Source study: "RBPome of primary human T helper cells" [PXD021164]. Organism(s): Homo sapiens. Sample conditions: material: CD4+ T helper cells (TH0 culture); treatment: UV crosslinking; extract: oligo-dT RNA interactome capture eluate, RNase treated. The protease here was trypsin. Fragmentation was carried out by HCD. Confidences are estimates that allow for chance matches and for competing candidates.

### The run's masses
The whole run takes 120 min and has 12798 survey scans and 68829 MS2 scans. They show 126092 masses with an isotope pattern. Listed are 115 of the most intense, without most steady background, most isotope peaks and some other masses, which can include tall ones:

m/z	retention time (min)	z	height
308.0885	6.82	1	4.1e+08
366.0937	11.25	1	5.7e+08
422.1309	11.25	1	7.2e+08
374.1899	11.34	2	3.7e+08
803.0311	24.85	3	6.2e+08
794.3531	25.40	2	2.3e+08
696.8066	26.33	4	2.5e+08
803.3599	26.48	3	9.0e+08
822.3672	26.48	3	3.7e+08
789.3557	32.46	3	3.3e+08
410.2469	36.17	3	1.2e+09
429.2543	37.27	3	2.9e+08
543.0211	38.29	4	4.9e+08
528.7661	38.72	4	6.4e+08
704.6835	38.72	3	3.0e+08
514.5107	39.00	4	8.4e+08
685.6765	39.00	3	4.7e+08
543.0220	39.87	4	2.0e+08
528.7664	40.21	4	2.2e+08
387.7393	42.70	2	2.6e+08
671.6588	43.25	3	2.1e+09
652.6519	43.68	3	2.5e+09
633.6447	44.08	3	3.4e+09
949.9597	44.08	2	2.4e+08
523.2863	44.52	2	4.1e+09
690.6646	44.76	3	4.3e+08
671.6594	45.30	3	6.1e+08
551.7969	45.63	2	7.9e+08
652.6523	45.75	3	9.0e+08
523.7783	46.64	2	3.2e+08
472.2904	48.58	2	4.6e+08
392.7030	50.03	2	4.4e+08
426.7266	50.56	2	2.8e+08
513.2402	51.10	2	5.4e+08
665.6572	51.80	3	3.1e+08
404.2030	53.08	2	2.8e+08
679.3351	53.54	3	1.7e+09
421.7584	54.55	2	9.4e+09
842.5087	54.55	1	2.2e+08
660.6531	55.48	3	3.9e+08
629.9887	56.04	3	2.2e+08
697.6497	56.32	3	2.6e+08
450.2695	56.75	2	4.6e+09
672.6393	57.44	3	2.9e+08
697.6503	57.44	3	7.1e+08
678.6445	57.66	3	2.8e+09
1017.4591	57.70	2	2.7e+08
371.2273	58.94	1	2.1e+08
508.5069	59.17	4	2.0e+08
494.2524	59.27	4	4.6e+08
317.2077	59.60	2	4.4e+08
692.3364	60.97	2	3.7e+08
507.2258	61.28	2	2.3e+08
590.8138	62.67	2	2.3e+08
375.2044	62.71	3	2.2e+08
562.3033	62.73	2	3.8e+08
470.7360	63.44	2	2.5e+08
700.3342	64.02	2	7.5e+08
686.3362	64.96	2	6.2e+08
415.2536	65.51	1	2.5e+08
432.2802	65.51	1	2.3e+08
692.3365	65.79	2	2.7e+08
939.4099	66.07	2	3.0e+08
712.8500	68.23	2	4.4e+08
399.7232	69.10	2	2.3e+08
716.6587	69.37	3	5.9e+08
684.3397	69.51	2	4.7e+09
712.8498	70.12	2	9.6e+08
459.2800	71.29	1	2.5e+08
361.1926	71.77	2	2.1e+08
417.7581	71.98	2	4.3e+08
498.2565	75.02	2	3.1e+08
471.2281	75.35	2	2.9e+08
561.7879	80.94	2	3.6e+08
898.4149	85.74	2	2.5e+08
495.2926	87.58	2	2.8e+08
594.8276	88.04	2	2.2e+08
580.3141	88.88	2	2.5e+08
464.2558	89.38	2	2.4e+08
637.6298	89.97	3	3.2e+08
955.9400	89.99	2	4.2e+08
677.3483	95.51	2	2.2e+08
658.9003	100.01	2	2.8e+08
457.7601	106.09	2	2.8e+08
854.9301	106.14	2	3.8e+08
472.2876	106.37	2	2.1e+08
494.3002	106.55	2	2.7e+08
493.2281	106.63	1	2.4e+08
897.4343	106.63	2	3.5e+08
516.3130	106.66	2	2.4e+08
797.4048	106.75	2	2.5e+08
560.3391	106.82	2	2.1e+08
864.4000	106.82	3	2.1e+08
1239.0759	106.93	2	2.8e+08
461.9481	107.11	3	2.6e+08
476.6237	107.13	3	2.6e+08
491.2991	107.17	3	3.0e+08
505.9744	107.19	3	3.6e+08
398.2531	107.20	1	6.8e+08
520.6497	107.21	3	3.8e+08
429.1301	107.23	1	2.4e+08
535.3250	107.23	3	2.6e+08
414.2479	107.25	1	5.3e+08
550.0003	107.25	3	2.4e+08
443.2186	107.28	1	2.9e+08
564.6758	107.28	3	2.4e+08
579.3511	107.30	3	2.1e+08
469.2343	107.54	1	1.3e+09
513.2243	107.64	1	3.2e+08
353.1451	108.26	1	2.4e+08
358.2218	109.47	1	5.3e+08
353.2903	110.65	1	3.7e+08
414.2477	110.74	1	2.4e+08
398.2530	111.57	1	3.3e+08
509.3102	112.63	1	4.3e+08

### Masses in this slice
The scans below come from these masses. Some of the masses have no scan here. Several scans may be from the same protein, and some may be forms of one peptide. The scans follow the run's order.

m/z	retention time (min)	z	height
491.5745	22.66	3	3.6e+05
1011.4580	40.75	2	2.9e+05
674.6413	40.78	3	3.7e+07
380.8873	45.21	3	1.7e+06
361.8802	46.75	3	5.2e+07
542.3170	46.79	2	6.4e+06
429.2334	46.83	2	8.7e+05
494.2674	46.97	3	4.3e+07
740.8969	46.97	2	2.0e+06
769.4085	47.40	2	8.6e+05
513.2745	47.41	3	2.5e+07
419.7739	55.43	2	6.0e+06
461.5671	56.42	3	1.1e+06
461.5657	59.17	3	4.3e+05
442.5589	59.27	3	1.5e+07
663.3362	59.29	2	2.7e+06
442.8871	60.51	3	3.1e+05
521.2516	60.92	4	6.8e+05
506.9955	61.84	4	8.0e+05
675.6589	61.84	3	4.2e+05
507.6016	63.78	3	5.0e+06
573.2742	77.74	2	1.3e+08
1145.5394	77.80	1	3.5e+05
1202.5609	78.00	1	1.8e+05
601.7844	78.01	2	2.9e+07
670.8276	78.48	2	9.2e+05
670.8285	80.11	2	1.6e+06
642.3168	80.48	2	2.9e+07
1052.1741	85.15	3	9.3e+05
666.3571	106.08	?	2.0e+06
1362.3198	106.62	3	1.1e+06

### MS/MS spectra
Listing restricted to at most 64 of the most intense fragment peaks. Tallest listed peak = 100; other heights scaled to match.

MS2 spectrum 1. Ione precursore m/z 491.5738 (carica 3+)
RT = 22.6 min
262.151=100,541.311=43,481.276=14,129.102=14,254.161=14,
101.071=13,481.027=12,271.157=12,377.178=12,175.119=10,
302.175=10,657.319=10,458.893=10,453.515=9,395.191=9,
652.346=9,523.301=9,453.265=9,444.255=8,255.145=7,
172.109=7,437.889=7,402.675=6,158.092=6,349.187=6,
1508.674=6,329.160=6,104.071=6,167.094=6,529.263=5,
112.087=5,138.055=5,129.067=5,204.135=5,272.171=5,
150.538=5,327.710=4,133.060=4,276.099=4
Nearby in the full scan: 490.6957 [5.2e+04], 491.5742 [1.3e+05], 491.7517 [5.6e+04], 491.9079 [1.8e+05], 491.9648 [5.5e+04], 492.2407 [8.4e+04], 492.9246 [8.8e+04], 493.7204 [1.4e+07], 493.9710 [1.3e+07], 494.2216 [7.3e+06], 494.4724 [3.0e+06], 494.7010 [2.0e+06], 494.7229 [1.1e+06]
Fragment matches: {"175.119": "y1+ +R", "272.171": "y2+ +P", "172.109": "y3++ +A", "444.255": "y4+ +T", "541.311": "y5+ +P", "271.157": "y5++", "254.161": "b2+ +RP", "529.263": "b4+ +M(ox)Q", "657.319": "b5+ +Q", "329.160": "b5++", "402.675": "b6++ +M(ox)", "158.092": "y1-NH3+", "255.145": "y2-NH3+", "523.301": "y5-H2O+", "262.151": "y5-H2O++", "652.346": "y6-NH3+", "276.099": "int M(ox)Q", "101.071": "Q immonium", "112.087": "R-NH3 immonium"}
Matches:
#1 RPM(ox)QQM(ox)QPTAPR (prob. 0.99)

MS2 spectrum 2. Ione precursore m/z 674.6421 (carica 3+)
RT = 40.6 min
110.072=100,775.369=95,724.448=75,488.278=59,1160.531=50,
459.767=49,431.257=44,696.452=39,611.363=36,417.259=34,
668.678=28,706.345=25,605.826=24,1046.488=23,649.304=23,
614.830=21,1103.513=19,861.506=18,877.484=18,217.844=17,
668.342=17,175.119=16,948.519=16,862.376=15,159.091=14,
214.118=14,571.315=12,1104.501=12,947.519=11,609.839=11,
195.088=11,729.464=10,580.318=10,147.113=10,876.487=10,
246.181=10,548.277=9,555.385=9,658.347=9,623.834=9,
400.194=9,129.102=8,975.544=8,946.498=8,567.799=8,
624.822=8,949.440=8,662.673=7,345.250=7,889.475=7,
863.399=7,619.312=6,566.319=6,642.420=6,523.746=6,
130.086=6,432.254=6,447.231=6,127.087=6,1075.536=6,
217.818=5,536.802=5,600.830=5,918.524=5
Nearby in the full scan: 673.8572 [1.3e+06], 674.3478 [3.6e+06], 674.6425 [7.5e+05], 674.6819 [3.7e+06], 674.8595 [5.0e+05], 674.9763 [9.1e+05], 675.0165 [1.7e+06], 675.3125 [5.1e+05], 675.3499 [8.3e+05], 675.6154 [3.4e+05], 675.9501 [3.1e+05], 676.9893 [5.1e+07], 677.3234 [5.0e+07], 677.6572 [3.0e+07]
Fragment matches: {"147.113": "y1+ +K", "246.181": "y2+ +V", "345.250": "y3+ +V", "555.385": "y5+ +PI", "642.420": "y6+ +S", "729.464": "y7+ +S", "889.475": "y8+ +C(cam)", "946.498": "y9+ +G", "1075.536": "y10+ +E", "129.102": "y1-H2O+", "130.086": "y1-NH3+", "110.072": "H immonium"}
Matches:
#1 AM(ox)HQSQTM(ox)EGC(cam)SSPIVVK (prob. 0.99)

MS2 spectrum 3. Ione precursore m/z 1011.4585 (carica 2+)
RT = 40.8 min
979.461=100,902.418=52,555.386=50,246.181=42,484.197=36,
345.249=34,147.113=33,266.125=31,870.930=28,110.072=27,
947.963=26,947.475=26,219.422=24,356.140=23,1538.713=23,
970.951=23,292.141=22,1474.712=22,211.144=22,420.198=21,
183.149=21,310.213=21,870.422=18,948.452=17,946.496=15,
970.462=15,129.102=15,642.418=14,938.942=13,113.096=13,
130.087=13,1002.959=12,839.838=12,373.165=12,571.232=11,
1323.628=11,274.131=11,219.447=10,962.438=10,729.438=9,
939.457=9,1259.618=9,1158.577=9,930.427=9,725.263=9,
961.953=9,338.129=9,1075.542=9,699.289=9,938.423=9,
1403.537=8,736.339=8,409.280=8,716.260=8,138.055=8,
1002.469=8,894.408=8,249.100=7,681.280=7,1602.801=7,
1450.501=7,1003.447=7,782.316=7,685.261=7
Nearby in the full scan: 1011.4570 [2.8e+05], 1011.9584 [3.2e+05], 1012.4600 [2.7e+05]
The same neutral mass as scan 2, in a different charge state and at about the same time. Recurring here: scan 2's y1+, y2+, y3+, y5+, y6+, y9+ and y10+.
Fragment matches: {"147.113": "y1+ +K", "246.181": "y2+ +V", "345.249": "y3+ +V", "555.386": "y5+ +PI", "642.418": "y6+ +S", "946.496": "y9+ +GC(cam)S", "1075.542": "y10+ +E", "1323.628": "y12+ +TM(ox)", "1538.713": "y14+ +SQ", "902.418": "y16++ +HQ", "356.140": "b3+ +AM(ox)H", "484.197": "b4+ +Q", "571.232": "b5+ +S", "699.289": "b6+ +Q", "129.102": "y1-H2O+", "130.087": "y1-NH3+", "1158.577": "y11-CH4SO+", "1474.712": "y14-CH4SO+", "870.422": "y16-CH4SO++", "292.141": "b3-CH4SO+", "338.129": "b3-H2O+", "420.198": "b4-CH4SO+", "681.280": "b6-H2O+", "736.339": "b7-CH4SO+", "782.316": "b7-H2O+", "1403.537": "b13-CH4SO+", "1450.501": "b13-NH3+", "725.263": "b13-H2O++", "979.461": "precursor-CH4SO++", "183.149": "int PI-CO", "211.144": "int PI", "266.125": "int HQ", "310.213": "int PIV", "409.280": "int PIVV", "110.072": "H immonium", "870.930": "y16-CH4SO++ 13C"}
Matches:
#1 AM(ox)HQSQTM(ox)EGC(cam)SSPIVVK (prob. 0.99)

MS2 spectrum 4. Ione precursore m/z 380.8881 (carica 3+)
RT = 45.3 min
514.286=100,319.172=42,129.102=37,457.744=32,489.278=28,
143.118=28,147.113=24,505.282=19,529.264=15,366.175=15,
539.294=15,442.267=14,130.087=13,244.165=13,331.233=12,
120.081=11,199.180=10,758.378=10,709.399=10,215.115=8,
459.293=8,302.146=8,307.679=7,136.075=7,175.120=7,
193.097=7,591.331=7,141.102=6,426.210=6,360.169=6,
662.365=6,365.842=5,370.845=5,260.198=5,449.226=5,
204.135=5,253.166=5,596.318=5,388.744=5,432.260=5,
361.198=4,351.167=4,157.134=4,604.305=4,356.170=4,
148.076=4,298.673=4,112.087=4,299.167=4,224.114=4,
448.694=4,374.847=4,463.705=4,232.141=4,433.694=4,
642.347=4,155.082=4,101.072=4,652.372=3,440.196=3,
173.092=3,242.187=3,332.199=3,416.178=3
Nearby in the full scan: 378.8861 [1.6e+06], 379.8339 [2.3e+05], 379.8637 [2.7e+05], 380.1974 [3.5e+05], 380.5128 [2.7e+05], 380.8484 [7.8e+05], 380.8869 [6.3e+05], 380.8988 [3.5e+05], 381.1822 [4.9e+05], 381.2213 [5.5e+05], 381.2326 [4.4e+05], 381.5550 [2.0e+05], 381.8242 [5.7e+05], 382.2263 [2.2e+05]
Fragment matches: -
Matches: no confident match

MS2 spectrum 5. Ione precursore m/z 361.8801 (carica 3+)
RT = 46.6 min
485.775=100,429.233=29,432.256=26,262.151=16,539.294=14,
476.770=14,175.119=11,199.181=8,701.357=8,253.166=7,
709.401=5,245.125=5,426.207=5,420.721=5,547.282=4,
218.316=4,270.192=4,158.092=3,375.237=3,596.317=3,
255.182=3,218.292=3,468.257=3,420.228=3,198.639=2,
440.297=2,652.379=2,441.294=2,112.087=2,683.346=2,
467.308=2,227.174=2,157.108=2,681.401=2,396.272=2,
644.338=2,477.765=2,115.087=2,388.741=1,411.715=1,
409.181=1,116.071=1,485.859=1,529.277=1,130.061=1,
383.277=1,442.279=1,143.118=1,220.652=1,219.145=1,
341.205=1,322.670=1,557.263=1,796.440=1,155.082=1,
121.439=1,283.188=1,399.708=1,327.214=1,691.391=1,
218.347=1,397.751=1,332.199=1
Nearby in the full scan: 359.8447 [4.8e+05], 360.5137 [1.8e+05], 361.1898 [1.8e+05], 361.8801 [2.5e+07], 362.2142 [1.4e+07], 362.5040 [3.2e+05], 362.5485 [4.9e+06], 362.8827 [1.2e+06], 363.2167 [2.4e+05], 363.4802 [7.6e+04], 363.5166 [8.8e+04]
Fragment matches: {"175.119": "y1+ +R", "262.151": "y2+ +S", "375.237": "y3+ +L", "432.256": "y4+ +G", "547.282": "y5+ +D", "644.338": "y6+ +P", "322.670": "y6++", "701.357": "y7+ +G", "429.233": "y8++ +R", "485.775": "y9++ +L", "227.174": "b2+ +IL", "383.277": "b3+ +R", "440.297": "b4+ +G", "220.652": "b4++", "652.379": "b6+ +PD", "709.401": "b7+ +G", "157.108": "y1-H2O+", "158.092": "y1-NH3+", "245.125": "y2-NH3+", "529.277": "y5-H2O+", "683.346": "y7-H2O+", "420.228": "y8-H2O++", "420.721": "y8-NH3++", "476.770": "y9-H2O++", "691.391": "b7-H2O+", "199.181": "a2+", "681.401": "a7+", "155.082": "int GP", "270.192": "int LR", "327.214": "int LRG", "426.207": "int RGPD", "112.087": "R-NH3 immonium"}
Matches:
#1 ILRGPDGLSR (prob. 0.99)

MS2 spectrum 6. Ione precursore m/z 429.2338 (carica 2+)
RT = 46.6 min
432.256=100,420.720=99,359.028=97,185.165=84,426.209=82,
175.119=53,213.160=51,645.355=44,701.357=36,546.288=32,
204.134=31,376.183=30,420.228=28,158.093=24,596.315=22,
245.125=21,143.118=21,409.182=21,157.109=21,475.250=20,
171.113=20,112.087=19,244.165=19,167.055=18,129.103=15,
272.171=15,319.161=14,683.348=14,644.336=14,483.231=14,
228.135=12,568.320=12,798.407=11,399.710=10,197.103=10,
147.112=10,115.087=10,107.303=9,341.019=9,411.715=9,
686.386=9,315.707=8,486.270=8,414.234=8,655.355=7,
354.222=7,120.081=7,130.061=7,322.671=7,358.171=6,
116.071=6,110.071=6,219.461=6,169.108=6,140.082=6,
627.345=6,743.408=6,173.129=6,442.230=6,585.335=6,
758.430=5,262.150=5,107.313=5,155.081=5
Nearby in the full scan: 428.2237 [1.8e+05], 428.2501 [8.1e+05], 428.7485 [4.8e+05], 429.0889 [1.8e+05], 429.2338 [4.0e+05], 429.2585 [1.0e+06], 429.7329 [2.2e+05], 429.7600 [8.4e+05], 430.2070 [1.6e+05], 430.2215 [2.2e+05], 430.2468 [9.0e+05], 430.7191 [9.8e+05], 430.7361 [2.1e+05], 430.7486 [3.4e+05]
Compared with scan 5, the neutral mass is about 226.17 Da lighter. Recurring here: scan 5's y1+, y2+, y4+, y6+, y6++ and y7+. Shifted by that mass: that scan's b6+ to 426.209 (b4+ here), b7+ to 483.231 (b5+ here).
Fragment matches: {"175.119": "y1+ +R", "262.150": "y2+ +S", "432.256": "y4+ +GL", "644.336": "y6+ +PD", "322.671": "y6++", "701.357": "y7+ +G", "426.209": "b4+", "483.231": "b5+ +G", "596.315": "b6+ +L", "683.348": "b7+ +S", "157.109": "y1-H2O+", "158.093": "y1-NH3+", "245.125": "y2-NH3+", "197.103": "b2-NH3+", "409.182": "b4-NH3+", "568.320": "a6+", "655.355": "a7+", "420.228": "precursor-H2O++", "420.720": "precursor-NH3++", "143.118": "int GL-CO", "155.081": "int GP", "171.113": "int GL", "112.087": "R-NH3 immonium"}
Matches:
#1 RGPDGLSR (prob. 0.99)

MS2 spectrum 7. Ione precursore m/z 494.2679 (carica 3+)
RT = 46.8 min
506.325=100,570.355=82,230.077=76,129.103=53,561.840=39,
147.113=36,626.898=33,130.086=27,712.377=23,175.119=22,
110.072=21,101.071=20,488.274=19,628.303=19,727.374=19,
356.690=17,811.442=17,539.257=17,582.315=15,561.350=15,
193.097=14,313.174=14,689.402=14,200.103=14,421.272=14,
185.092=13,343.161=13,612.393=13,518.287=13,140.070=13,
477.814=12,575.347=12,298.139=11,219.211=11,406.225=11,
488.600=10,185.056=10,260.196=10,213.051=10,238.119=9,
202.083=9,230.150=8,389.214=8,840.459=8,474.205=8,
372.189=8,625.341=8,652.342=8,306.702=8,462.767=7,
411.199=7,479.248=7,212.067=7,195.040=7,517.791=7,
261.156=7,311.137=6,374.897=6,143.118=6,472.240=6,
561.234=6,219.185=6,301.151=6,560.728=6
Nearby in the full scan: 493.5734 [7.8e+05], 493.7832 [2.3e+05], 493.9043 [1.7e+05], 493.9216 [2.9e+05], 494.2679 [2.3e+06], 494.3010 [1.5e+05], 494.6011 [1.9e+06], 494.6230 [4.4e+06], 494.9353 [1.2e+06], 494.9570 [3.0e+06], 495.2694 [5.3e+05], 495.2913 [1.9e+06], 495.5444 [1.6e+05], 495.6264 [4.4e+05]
Fragment matches: {"147.113": "y1+ +K", "261.156": "y2+ +N", "389.214": "y3+ +Q", "625.341": "y5+ +HV", "313.174": "y5++", "712.377": "y6+ +S", "356.690": "y6++", "811.442": "y7+ +V", "406.225": "y7++", "462.767": "y8++ +I", "301.151": "b3+ +QTA", "129.103": "y1-H2O+", "130.086": "y1-NH3+", "372.189": "y3-NH3+", "517.791": "y9-H2O++", "518.287": "y9-NH3++", "582.315": "y10-NH3++", "411.199": "b4-H2O+", "539.257": "b5-H2O+", "652.342": "b6-H2O+", "101.071": "a1+", "110.072": "H immonium"}
Matches:
#1 QTAQQIVSHVQNK (prob. 0.98)

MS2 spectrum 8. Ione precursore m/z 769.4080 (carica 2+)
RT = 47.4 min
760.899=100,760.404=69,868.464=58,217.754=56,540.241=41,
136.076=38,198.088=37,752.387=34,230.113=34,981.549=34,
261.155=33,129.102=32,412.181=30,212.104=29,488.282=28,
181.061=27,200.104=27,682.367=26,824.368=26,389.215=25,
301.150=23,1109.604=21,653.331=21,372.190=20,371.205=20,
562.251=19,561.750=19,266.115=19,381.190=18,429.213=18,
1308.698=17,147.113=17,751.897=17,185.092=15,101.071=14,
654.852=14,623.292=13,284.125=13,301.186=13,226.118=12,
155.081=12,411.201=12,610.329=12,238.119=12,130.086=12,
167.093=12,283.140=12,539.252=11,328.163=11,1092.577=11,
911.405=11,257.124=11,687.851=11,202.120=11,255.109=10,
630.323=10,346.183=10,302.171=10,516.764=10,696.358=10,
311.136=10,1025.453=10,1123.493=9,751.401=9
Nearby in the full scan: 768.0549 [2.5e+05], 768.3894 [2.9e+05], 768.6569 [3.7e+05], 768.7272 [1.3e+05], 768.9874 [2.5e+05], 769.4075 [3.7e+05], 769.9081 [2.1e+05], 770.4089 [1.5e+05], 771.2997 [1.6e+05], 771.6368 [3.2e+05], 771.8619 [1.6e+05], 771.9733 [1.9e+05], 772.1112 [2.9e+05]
Compared with scan 7, the neutral mass is about 57.02 Da heavier. Recurring here: that scan's b3+, y1+, y2+ and y3+. Moved by the same mass: scan 7's y5+ to 682.367, y7+ to 868.464.
Fragment matches: {"147.113": "y1+ +K", "261.155": "y2+ +N", "389.215": "y3+ +Q", "488.282": "y4+ +V", "682.367": "y5+ +H(cam)", "868.464": "y7+ +VS", "981.549": "y8+ +I", "1109.604": "y9+ +Q", "1308.698": "y11+ +AQ", "654.852": "y11++", "230.113": "b2+ +QT", "301.150": "b3+ +A", "429.213": "b4+ +Q", "696.358": "b12++", "129.102": "y1-H2O+", "130.086": "y1-NH3+", "371.205": "y3-H2O+", "372.190": "y3-NH3+", "1092.577": "y9-NH3+", "610.329": "y10-H2O++", "212.104": "b2-H2O+", "283.140": "b3-H2O+", "284.125": "b3-NH3+", "411.201": "b4-H2O+", "412.181": "b4-NH3+", "539.252": "b5-H2O+", "540.241": "b5-NH3+", "653.331": "b6-NH3+", "751.401": "b7-H2O+", "752.387": "b7-NH3+", "516.764": "b9-H2O++", "630.323": "b11-H2O++", "687.851": "b12-NH3++", "101.071": "a1+", "202.120": "a2+", "760.404": "precursor-H2O++", "760.899": "precursor-NH3++", "200.104": "int AQ", "257.124": "int QQ", "328.163": "int AQQ", "381.190": "int VSH(cam)"}
Matches:
#1 QTAQQIVSH(cam)VQNK (prob. 0.90)

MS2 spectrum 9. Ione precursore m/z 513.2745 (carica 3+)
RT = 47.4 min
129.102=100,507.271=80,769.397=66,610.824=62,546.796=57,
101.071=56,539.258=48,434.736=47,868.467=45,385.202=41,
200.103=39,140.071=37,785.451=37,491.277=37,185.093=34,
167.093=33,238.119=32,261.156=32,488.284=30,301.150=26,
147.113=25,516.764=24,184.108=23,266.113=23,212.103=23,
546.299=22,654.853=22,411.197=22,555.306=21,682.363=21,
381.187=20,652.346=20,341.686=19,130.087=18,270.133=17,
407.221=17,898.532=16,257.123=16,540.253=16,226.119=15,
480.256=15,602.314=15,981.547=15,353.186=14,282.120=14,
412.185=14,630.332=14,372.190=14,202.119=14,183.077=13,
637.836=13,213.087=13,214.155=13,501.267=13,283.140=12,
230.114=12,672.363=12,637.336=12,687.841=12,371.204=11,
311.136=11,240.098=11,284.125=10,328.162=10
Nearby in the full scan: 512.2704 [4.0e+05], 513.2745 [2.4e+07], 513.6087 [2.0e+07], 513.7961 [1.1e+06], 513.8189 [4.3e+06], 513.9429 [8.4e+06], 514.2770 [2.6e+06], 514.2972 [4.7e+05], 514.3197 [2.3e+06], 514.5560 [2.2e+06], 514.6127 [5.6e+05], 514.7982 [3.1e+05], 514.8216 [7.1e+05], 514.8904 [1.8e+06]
Same neutral mass as scan 8, at another charge and at about the same time. The peaks in common include that scan's b3+, y1+, y2+, y4+, y5+, y7+, y8+ and y11++.
Fragment matches: {"147.113": "y1+ +K", "261.156": "y2+ +N", "488.284": "y4+ +VQ", "682.363": "y5+ +H(cam)", "341.686": "y5++", "769.397": "y6+ +S", "385.202": "y6++", "868.467": "y7+ +V", "434.736": "y7++", "981.547": "y8+ +I", "491.277": "y8++", "555.306": "y9++ +Q", "654.853": "y11++ +AQ", "230.114": "b2+ +QT", "301.150": "b3+ +A", "129.102": "y1-H2O+", "130.087": "y1-NH3+", "371.204": "y3-H2O+", "372.190": "y3-NH3+", "546.299": "y9-H2O++", "546.796": "y9-NH3++", "610.824": "y10-NH3++", "212.103": "b2-H2O+", "213.087": "b2-NH3+", "283.140": "b3-H2O+", "284.125": "b3-NH3+", "411.197": "b4-H2O+", "412.185": "b4-NH3+", "539.258": "b5-H2O+", "652.346": "b6-H2O+", "516.764": "b9-H2O++", "630.332": "b11-H2O++", "687.841": "b12-NH3++", "101.071": "a1+", "202.119": "a2+", "507.271": "precursor-H2O+++", "200.103": "int AQ", "257.123": "int QQ", "282.120": "int SH(cam)", "328.162": "int AQQ", "381.187": "int VSH(cam)", "480.256": "int VSH(cam)V"}
Matches:
#1 QTAQQIVSH(cam)VQNK (prob. 0.90)

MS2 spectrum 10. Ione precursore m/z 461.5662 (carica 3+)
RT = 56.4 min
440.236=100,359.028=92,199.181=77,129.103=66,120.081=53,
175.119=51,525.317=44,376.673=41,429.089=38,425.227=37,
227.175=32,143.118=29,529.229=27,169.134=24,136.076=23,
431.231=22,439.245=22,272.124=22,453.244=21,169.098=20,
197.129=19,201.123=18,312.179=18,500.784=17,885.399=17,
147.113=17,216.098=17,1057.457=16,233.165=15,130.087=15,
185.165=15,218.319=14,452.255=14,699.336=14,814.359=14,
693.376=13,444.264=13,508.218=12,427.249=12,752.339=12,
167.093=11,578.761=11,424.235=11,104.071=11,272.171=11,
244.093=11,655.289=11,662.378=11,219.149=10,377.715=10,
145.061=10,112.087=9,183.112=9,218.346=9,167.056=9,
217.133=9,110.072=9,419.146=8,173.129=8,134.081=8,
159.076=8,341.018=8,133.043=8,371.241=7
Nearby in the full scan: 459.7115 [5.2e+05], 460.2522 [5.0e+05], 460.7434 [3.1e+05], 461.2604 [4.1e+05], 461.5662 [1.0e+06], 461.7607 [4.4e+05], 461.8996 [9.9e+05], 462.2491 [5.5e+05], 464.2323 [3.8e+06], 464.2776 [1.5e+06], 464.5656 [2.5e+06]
Fragment matches: {"175.119": "y1+ +R", "312.179": "y2+ +H", "699.336": "y5+ +NC(cam)L", "814.359": "y6+ +D", "885.399": "y7+ +A", "1057.457": "y8+ +D(cam)", "529.229": "y8++", "578.761": "y9++ +V", "227.175": "b2+ +LL", "199.181": "a2+", "110.072": "H immonium", "112.087": "R-NH3 immonium", "133.043": "C(cam) immonium"}
Matches:
#1 LLVD(cam)ADNC(cam)LHR (prob. 0.75)

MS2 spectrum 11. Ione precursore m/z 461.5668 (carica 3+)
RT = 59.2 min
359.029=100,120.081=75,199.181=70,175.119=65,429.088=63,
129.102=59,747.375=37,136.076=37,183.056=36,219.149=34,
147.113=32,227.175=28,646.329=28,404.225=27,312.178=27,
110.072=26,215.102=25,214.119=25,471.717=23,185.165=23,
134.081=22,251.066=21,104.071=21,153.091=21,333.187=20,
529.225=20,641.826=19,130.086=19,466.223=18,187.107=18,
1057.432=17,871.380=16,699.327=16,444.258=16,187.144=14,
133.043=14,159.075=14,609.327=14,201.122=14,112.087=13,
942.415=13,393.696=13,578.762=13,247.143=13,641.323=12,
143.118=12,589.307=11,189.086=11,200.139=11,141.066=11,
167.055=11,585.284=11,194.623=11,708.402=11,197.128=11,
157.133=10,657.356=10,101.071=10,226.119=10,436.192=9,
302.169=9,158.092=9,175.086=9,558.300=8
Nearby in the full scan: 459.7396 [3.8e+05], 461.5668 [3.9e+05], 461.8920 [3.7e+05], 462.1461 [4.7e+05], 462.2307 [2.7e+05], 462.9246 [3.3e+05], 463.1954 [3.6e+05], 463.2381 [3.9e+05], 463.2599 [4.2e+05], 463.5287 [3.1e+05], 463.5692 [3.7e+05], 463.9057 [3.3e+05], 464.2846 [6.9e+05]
Fragment matches: {"175.119": "y1+ +R", "312.178": "y2+ +H", "585.284": "y4+ +C(cam)L", "699.327": "y5+ +N", "871.380": "y6+ +D(cam)", "436.192": "y6++", "942.415": "y7+ +A", "471.717": "y7++", "1057.432": "y8+ +D", "529.225": "y8++", "578.762": "y9++ +V", "227.175": "b2+ +LL", "158.092": "y1-NH3+", "199.181": "a2+", "110.072": "H immonium", "112.087": "R-NH3 immonium", "133.043": "C(cam) immonium"}
Matches:
#1 LLVDAD(cam)NC(cam)LHR (prob. 0.90)

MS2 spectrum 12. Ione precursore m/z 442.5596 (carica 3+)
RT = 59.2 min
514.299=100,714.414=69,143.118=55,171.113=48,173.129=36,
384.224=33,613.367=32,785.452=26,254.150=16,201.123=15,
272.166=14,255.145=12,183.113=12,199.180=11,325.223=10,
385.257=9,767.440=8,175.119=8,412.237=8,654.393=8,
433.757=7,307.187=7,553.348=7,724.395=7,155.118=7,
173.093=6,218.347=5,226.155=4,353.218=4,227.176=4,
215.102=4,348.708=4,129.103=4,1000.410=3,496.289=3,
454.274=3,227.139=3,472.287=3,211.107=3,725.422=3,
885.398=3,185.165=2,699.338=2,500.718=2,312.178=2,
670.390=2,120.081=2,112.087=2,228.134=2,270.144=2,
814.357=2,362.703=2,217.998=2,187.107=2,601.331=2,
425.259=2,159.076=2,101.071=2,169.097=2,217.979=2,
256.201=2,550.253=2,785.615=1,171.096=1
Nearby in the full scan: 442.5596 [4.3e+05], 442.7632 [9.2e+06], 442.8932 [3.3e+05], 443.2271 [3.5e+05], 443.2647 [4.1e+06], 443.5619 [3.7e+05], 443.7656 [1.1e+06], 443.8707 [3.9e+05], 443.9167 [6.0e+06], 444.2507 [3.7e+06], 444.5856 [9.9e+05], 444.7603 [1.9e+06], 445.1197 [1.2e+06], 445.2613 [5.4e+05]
Relative to scan 11, this peptide measures about 57.02 Da lighter. The peaks in common include scan 11's b2+, y1+, y2+ and y5+. Moved by the same mass, divided by the ion's charge: scan 11's y6+ to 814.357, y7+ to 885.398, y8+ to 1000.410, y8++ to 500.718, y9++ to 550.253.
Fragment matches: {"175.119": "y1+ +R", "312.178": "y2+ +H", "425.259": "y3+ +L", "699.338": "y5+ +NC(cam)", "814.357": "y6+ +D", "885.398": "y7+ +A", "1000.410": "y8+ +D", "500.718": "y8++", "550.253": "y9++ +V", "227.176": "b2+ +LL", "199.180": "a2+", "112.087": "R-NH3 immonium"}
Matches:
#1 LLVDADNC(cam)LHR (prob. 0.90)

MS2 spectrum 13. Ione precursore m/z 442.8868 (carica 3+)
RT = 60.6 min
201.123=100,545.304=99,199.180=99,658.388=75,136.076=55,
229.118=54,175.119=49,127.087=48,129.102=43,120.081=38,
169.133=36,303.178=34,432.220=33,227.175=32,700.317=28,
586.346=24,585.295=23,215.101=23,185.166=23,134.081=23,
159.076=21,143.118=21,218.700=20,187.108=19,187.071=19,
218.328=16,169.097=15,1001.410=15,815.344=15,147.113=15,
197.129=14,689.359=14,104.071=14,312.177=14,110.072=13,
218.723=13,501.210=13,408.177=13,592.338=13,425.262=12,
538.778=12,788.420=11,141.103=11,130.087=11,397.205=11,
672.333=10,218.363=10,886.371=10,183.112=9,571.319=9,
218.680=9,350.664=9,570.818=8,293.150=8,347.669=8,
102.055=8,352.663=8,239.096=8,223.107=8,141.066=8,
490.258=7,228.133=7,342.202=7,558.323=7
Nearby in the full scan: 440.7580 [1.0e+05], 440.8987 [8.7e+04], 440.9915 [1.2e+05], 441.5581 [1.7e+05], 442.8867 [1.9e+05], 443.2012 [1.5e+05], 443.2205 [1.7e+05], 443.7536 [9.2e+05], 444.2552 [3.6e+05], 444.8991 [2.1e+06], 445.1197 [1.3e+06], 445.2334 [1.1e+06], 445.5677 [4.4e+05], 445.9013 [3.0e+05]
Against scan 12, this peptide measures about 0.98 Da heavier. Shared peaks include that scan's b2+, y1+, y2+ and y3+. Shifted by that mass, divided by the ion's charge: scan 12's y5+ to 700.317, y6+ to 815.344, y8+ to 1001.410, y8++ to 501.210.
Fragment matches: {"175.119": "y1+ +R", "312.177": "y2+ +H", "425.262": "y3+ +L", "585.295": "y4+ +C(cam)", "293.150": "y4++", "700.317": "y5+ +N(deam)", "350.664": "y5++", "815.344": "y6+ +D", "408.177": "y6++", "1001.410": "y8+ +DA", "501.210": "y8++", "227.175": "b2+ +LL", "199.180": "a2+", "110.072": "H immonium"}
Matches:
#1 LLVDADN(deam)C(cam)LHR (prob. 0.99)

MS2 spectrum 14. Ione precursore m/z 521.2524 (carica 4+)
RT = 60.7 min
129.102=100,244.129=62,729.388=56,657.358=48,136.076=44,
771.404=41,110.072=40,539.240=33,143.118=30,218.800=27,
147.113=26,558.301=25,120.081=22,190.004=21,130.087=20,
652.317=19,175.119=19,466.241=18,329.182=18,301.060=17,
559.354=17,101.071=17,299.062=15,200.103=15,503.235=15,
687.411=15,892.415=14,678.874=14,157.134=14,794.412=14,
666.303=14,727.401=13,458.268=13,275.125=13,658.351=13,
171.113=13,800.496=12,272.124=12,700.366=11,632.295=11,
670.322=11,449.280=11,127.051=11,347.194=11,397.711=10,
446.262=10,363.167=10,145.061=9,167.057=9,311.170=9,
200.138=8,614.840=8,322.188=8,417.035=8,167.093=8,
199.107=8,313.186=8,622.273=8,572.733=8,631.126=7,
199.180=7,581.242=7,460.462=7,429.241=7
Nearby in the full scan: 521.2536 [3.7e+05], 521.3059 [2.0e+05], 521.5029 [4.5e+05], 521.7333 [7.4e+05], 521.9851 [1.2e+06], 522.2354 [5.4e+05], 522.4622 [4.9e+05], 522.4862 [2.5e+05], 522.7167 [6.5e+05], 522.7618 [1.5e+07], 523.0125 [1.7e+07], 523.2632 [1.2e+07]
Fragment matches: {"175.119": "y1+ +R", "539.240": "y4+ +GFC(cam)", "670.322": "y10++", "892.415": "y14++", "171.113": "b2+ +VA", "666.303": "b11++", "143.118": "a2+", "101.071": "Q immonium", "110.072": "H immonium", "120.081": "F immonium"}
Matches:
#1 VAQSIEDHH(cam)QEVIGFC(cam)R (prob. 0.15)
#2 VAQSIEDH(cam)HQEVIGFC(cam)R (prob. 0.15)
#3 VAQSIEDHHQE(cam)VIGFC(cam)R (prob. 0.05)

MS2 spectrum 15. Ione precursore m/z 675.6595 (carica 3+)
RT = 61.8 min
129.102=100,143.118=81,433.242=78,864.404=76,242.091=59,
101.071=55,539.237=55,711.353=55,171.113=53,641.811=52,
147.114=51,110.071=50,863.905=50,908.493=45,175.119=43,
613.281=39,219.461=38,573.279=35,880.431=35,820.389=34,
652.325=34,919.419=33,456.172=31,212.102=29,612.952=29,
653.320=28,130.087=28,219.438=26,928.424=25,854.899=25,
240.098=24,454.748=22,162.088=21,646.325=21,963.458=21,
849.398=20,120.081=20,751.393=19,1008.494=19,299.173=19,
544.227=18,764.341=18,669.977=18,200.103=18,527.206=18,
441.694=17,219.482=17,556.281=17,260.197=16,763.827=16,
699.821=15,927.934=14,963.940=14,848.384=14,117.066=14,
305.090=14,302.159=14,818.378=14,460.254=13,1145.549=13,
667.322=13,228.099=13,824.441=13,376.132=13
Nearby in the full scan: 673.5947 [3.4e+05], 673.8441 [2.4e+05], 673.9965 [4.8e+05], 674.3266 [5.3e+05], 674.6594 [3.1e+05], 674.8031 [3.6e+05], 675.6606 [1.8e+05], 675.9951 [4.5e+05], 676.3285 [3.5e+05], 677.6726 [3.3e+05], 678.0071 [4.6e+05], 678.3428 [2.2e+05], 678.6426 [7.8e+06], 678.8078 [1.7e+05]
Fragment matches: {"175.119": "y1+ +R", "539.237": "y4+ +GFC(cam)", "652.325": "y5+ +I", "751.393": "y6+ +V", "1008.494": "y8+ +QE", "641.811": "y10++ +HH", "820.389": "y13++ +IED", "863.905": "y14++ +S", "927.934": "y15++ +Q", "963.458": "y16++ +A", "171.113": "b2+ +VA", "299.173": "b3+ +Q", "880.431": "b8+", "1145.549": "b10+ +HQ", "573.279": "b10++", "854.899": "y14-H2O++", "919.419": "y15-NH3++", "143.118": "a2+", "669.977": "precursor-NH3+++", "101.071": "Q immonium", "110.071": "H immonium", "120.081": "F immonium", "864.404": "y14++ 13C"}
Matches:
#1 VAQSIEDHHQEVIGFC(cam)R (prob. 0.99)

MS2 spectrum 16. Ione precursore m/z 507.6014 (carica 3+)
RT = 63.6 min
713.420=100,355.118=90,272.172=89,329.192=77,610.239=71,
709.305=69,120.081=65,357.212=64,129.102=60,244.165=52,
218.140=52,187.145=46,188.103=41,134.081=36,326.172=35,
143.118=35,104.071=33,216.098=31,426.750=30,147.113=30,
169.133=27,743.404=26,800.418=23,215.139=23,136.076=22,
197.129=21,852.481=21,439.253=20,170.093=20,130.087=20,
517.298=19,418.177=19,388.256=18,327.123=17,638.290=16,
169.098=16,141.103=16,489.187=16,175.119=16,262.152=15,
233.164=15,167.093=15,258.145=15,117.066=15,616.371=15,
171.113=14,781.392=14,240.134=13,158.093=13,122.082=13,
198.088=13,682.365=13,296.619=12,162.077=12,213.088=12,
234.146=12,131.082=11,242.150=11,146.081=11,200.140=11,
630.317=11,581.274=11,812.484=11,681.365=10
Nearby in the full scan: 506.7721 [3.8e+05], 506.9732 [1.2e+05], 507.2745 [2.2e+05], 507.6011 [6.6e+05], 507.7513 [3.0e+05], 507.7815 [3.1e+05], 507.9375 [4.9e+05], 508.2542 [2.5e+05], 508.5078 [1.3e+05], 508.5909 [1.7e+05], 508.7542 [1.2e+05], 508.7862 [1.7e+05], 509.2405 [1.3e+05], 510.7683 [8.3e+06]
Fragment matches: {"147.113": "y1+ +K", "388.256": "y3+ +LQ", "517.298": "y4+ +E", "616.371": "y5+ +V", "713.420": "y6+ +P", "357.212": "y6++", "812.484": "y7+ +V", "355.118": "b2+ +H(cam)C(cam)", "610.239": "b5+ +PSA", "709.305": "b6+ +V", "129.102": "y1-H2O+", "130.087": "y1-NH3+", "258.145": "y2-NH3+", "296.619": "b5-H2O++", "167.093": "a1+", "327.123": "a2+", "326.172": "int PVE", "439.253": "int PVEL"}
Matches:
#1 H(cam)C(cam)PSAVVPVELQK (prob. 0.65)
#2 (cam)-HC(cam)PSAVVPVELQK (prob. 0.20)

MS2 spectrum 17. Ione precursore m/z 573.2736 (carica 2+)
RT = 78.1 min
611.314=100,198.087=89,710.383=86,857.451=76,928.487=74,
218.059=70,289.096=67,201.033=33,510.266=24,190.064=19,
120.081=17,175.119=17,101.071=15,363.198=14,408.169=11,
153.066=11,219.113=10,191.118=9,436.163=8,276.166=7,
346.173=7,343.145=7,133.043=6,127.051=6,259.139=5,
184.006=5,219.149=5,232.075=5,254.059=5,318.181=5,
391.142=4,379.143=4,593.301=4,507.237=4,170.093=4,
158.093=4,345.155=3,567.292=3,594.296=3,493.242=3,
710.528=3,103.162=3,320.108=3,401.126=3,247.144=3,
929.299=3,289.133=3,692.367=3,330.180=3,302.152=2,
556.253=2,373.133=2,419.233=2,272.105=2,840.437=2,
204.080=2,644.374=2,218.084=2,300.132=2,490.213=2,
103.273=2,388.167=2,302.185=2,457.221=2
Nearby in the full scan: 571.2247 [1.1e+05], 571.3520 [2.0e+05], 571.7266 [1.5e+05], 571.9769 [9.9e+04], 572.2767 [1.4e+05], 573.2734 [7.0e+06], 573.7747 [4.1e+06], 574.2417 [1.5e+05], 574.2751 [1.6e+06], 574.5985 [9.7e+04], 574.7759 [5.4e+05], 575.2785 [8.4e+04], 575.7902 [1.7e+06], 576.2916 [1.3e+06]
Fragment matches: {"175.119": "y1+ +R", "276.166": "y2+ +T", "363.198": "y3+ +S", "510.266": "y4+ +F", "611.314": "y5+ +T", "710.383": "y6+ +V", "857.451": "y7+ +F", "928.487": "y8+ +A", "218.059": "b2+ +GC(cam)", "289.096": "b3+ +A", "436.163": "b4+ +F", "158.093": "y1-NH3+", "259.139": "y2-NH3+", "346.173": "y3-NH3+", "493.242": "y4-NH3+", "593.301": "y5-H2O+", "692.367": "y6-H2O+", "190.064": "a2+", "408.169": "a4+", "191.118": "int AF-CO", "204.080": "int C(cam)A-CO", "219.113": "int AF", "219.149": "int FV-CO", "232.075": "int C(cam)A", "247.144": "int FV", "318.181": "int AFV", "379.143": "int C(cam)AF", "120.081": "F immonium", "133.043": "C(cam) immonium"}
Matches:
#1 GC(cam)AFVTFSTR (prob. 0.99)

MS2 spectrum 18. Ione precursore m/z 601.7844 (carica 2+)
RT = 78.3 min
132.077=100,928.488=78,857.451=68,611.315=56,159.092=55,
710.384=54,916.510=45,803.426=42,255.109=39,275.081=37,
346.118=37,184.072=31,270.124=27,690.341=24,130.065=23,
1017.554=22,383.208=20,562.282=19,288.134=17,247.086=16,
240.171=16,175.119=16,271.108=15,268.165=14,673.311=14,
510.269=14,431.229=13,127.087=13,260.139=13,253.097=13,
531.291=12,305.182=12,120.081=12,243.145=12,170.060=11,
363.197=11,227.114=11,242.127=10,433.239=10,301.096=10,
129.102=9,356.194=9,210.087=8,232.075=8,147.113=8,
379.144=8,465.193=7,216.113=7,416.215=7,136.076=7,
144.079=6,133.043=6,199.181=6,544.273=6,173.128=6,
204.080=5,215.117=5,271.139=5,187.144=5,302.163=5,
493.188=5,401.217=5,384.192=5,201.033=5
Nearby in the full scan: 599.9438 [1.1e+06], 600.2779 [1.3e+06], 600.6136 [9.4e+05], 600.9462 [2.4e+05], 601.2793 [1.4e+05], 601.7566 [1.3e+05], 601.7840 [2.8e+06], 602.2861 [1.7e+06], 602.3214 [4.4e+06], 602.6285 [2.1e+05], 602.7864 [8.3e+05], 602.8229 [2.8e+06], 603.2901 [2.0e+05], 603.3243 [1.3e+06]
Compared with scan 17, the neutral mass is about 57.02 Da heavier. Shared peaks include scan 17's y1+, y3+, y4+, y5+, y6+, y7+ and y8+. Moved by the same mass: scan 17's b2+ to 275.081, b3+ to 346.118, b4+ to 493.188.
Fragment matches: {"175.119": "y1+ +R", "363.197": "y3+ +ST", "510.269": "y4+ +F", "611.315": "y5+ +T", "710.384": "y6+ +V", "857.451": "y7+ +F", "928.488": "y8+ +A", "275.081": "b2+ +(cam)-GC(cam)", "346.118": "b3+ +A", "493.188": "b4+ +F", "247.086": "a2+", "465.193": "a4+", "379.144": "int C(cam)AF", "120.081": "F immonium", "133.043": "C(cam) immonium"}
Matches:
#1 (cam)-GC(cam)AFVTFSTR (prob. 0.90)

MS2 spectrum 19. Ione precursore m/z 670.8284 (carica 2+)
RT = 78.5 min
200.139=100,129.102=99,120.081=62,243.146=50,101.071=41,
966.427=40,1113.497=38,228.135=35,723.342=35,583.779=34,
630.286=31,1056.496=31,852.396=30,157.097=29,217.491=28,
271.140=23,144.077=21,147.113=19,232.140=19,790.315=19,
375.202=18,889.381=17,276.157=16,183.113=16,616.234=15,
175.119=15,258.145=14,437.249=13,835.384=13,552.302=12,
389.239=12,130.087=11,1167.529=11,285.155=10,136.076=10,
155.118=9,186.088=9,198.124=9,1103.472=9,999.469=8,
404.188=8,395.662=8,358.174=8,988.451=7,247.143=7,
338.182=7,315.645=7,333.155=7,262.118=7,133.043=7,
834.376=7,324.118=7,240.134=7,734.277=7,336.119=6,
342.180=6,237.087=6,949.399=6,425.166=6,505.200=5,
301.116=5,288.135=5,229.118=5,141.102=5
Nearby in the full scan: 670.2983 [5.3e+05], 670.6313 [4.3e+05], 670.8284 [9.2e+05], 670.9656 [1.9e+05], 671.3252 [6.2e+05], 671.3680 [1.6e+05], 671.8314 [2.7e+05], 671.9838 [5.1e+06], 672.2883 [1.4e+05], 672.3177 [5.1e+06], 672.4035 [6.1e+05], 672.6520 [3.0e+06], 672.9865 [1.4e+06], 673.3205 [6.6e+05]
Fragment matches: {"147.113": "y1+ +K", "276.157": "y2+ +E", "389.239": "y3+ +I", "552.302": "y4+ +Y", "852.396": "y6+ +QD(cam)", "999.469": "y7+ +F", "1056.496": "y8+ +G", "157.097": "b2+ +GV", "285.155": "b3+ +Q", "342.180": "b4+ +G", "130.087": "y1-NH3+", "258.145": "y2-H2O+", "835.384": "y6-NH3+", "1167.529": "y9-NH3+", "583.779": "y9-H2O++", "129.102": "a2+", "333.155": "int QGF", "505.200": "int GFQD(cam)", "101.071": "Q immonium", "120.081": "F immonium", "136.076": "Y immonium"}
Matches:
#1 GVQGFQD(cam)YIEK (prob. 0.75)

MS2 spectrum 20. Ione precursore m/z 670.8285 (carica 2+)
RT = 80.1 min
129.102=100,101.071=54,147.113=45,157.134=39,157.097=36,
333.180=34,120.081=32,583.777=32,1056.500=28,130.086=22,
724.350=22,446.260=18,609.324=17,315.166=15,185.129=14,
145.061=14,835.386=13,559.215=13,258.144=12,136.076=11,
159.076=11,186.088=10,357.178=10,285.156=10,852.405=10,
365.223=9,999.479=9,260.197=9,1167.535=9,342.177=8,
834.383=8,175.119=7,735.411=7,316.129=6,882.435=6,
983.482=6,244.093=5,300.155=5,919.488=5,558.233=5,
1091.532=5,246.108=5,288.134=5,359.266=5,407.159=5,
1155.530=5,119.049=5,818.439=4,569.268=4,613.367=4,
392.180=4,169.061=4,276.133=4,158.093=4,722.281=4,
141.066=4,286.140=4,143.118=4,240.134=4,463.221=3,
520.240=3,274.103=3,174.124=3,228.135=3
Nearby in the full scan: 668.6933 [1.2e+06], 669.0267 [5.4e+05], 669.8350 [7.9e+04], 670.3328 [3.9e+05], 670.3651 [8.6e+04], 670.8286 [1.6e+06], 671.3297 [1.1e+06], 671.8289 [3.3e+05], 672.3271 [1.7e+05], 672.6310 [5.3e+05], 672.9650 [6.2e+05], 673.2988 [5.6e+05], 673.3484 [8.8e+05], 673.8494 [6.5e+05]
Fragment matches: {"147.113": "y1+ +K", "333.180": "y2+ +E(cam)", "446.260": "y3+ +I", "609.324": "y4+ +Y", "724.350": "y5+ +D", "852.405": "y6+ +Q", "999.479": "y7+ +F", "1056.500": "y8+ +G", "157.097": "b2+ +GV", "285.156": "b3+ +Q", "342.177": "b4+ +G", "130.086": "y1-NH3+", "315.166": "y2-H2O+", "835.386": "y6-NH3+", "520.240": "y8-NH3++", "1167.535": "y9-NH3+", "583.777": "y9-H2O++", "129.102": "a2+", "158.093": "int QG-CO", "186.088": "int QG", "228.135": "int VQ", "244.093": "int QD", "276.133": "int FQ", "300.155": "int IE(cam)", "392.180": "int DYI", "407.159": "int QDY", "463.221": "int YIE(cam)", "101.071": "Q immonium", "120.081": "F immonium", "136.076": "Y immonium"}
Matches:
#1 GVQGFQDYIE(cam)K (prob. 0.90)

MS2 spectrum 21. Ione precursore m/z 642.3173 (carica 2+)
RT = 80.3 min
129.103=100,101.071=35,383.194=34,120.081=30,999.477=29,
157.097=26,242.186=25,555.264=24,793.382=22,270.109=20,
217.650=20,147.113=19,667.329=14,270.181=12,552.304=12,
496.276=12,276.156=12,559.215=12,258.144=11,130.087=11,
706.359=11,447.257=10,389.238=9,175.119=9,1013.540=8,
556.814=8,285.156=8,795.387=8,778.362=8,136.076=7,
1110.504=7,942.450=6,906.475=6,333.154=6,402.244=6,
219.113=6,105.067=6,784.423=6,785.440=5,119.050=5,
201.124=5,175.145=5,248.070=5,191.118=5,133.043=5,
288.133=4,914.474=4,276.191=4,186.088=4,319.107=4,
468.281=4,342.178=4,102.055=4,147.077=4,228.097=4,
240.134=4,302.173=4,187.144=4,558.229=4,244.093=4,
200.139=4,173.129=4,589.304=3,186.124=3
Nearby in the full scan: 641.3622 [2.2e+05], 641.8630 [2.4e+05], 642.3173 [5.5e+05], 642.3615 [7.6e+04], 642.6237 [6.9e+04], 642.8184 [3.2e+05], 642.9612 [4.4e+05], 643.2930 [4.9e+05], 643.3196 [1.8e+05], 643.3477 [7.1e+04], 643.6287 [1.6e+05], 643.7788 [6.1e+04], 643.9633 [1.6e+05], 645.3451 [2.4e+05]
Relative to scan 20, this peptide measures about 57.02 Da lighter. Recurring here: that scan's b2+, b3+, b4+ and y1+. Shifted by that mass: that scan's y2+ to 276.156, y3+ to 389.238, y4+ to 552.304, y5+ to 667.329, y6+ to 795.387.
Fragment matches: {"147.113": "y1+ +K", "276.156": "y2+ +E", "389.238": "y3+ +I", "552.304": "y4+ +Y", "667.329": "y5+ +D", "795.387": "y6+ +Q", "942.450": "y7+ +F", "999.477": "y8+ +G", "157.097": "b2+ +GV", "285.156": "b3+ +Q", "342.178": "b4+ +G", "130.087": "y1-NH3+", "258.144": "y2-H2O+", "778.362": "y6-NH3+", "1110.504": "y9-NH3+", "555.264": "y9-H2O++", "129.103": "a2+", "186.088": "int QG", "244.093": "int QD", "333.154": "int QGF", "101.071": "Q immonium", "102.055": "E immonium", "120.081": "F immonium", "136.076": "Y immonium"}
Matches:
#1 GVQGFQDYIEK (prob. 0.99)

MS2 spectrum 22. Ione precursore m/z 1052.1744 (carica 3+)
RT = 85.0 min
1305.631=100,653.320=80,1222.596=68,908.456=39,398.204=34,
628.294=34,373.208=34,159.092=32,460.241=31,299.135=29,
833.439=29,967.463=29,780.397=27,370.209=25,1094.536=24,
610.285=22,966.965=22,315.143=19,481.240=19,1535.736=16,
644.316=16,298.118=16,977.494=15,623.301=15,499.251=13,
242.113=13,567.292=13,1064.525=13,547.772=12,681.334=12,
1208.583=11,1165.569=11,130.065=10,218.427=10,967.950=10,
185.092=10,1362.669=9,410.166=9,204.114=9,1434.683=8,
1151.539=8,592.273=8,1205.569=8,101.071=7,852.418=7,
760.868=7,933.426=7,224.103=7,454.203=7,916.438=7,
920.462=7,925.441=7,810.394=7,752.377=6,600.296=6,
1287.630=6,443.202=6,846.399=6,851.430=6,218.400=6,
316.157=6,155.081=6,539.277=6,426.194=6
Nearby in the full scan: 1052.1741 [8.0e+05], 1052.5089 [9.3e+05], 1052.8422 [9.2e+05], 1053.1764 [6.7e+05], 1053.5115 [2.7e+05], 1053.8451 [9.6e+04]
Fragment matches: -
Matches: no confident match

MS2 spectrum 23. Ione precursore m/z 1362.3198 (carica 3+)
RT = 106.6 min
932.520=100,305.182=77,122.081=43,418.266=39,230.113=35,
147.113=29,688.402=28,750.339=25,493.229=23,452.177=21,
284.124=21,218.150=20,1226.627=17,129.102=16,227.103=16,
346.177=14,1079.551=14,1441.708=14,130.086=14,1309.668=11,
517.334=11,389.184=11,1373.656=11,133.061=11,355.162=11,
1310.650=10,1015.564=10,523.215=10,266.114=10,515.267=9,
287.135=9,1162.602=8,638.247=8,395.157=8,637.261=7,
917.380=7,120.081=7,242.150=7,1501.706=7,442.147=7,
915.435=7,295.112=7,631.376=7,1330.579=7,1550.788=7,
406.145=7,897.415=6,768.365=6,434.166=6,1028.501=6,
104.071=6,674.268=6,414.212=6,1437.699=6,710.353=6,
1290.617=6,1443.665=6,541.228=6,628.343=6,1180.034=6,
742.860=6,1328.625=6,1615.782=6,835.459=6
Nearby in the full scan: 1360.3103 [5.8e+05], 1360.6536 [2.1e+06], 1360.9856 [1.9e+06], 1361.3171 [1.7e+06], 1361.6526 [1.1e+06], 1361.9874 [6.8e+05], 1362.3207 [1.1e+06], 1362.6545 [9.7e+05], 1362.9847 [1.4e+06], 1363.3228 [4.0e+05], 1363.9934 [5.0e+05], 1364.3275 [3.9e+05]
Fragment matches: {"147.113": "y1+ +K", "218.150": "y2+ +A", "305.182": "y3+ +S", "418.266": "y4+ +I", "517.334": "y5+ +V", "631.376": "y6+ +N", "688.402": "y7+ +G", "835.459": "y8+ +F", "932.520": "y9+ +P", "1079.551": "y10+ +M(ox)", "1226.627": "y11+ +F", "1373.656": "y12+ +M(ox)", "1501.706": "y13+ +Q", "284.124": "b3+ +EGP", "541.228": "b6+ +EGA", "1028.501": "b10+", "1328.625": "b12+ +YH", "1441.708": "b13+ +L", "129.102": "y1-H2O+", "130.086": "y1-NH3+", "1309.668": "y12-CH4SO+", "266.114": "b3-H2O+", "395.157": "b4-H2O+", "452.177": "b5-H2O+", "523.215": "b6-H2O+", "637.261": "b7-H2O+", "638.247": "b7-NH3+", "750.339": "b8-H2O+", "897.415": "b9-H2O+", "227.103": "int PE", "242.150": "int LQ", "295.112": "int M(ox)F", "355.162": "int PQE", "389.184": "int LQM(ox)", "414.212": "int IYH", "442.147": "int M(ox)FM(ox)", "628.343": "int PFGNVI", "120.081": "F immonium"}
Matches:
#1 EGPEGANLFIYHLPQEFGDQDILQM(ox)FM(ox)PFGNVISAK (prob. 0.99)

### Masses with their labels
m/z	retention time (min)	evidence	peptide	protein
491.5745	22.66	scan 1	RPM(ox)QQM(ox)QPTAPR	RBM33
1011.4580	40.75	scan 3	AM(ox)HQSQTM(ox)EGC(cam)SSPIVVK	CELF2
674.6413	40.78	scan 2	AM(ox)HQSQTM(ox)EGC(cam)SSPIVVK	CELF2
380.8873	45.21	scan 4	unassigned	-
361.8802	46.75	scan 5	ILRGPDGLSR	CELF2 (or a close relative)
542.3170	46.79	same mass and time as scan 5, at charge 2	ILRGPDGLSR	CELF2 (or a close relative)
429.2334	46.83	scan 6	RGPDGLSR	CELF2 (or a close relative)
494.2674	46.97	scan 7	QTAQQIVSHVQNK	FAM120A
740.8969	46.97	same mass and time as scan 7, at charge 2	QTAQQIVSHVQNK	FAM120A
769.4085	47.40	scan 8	QTAQQIVSH(cam)VQNK	FAM120A
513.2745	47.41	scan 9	QTAQQIVSH(cam)VQNK	FAM120A
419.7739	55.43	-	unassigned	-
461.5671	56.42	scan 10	LLVD(cam)ADNC(cam)LHR (uncertain)	FAM120A, if the peptide is right
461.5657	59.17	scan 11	LLVDAD(cam)NC(cam)LHR	FAM120A
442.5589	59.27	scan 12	LLVDADNC(cam)LHR	FAM120A
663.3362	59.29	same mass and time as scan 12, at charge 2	LLVDADNC(cam)LHR	FAM120A
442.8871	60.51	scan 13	LLVDADN(deam)C(cam)LHR	FAM120A
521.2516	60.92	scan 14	VAQSIEDHH(cam)QEVIGFC(cam)R (only a guess)	FAM120A, if the peptide is right
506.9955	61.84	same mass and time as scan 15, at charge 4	VAQSIEDHHQEVIGFC(cam)R	FAM120A
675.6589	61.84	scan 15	VAQSIEDHHQEVIGFC(cam)R	FAM120A
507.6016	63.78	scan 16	H(cam)C(cam)PSAVVPVELQK (site uncertain)	FAM120A
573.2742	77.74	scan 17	GC(cam)AFVTFSTR	CELF2
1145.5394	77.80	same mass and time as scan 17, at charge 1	GC(cam)AFVTFSTR	CELF2
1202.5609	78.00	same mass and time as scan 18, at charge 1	(cam)-GC(cam)AFVTFSTR	CELF2
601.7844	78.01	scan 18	(cam)-GC(cam)AFVTFSTR	CELF2
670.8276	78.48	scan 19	GVQGFQD(cam)YIEK (uncertain)	FAM120A, if the peptide is right
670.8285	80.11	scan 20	GVQGFQDYIE(cam)K	FAM120A
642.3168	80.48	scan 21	GVQGFQDYIEK	FAM120A
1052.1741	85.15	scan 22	unassigned	-
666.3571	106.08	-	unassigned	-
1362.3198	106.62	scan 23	EGPEGANLFIYHLPQEFGDQDILQM(ox)FM(ox)PFGNVISAK	CELF2

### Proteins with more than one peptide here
- Scans 2, 3, 5, 6, 17, 18 and 23: 5 peptides of CUGBP Elav-like family member 2 (CELF2, O95319). These scans cover residues 163-182, 191-208 and 418-453 of its 508 residues. 2 of the peptides could also come from a close relative.
- Scans 7, 8, 9, 11, 12, 13, 15, 16, 20 and 21: 5 peptides of Constitutive coactivator of PPAR-gamma-like protein 1 (FAM120A, Q9NZB2). These scans cover residues 2-25, 46-56, 117-129 and 159-175 of its 1118 residues. Scans 10, 14 and 19 may belong here too.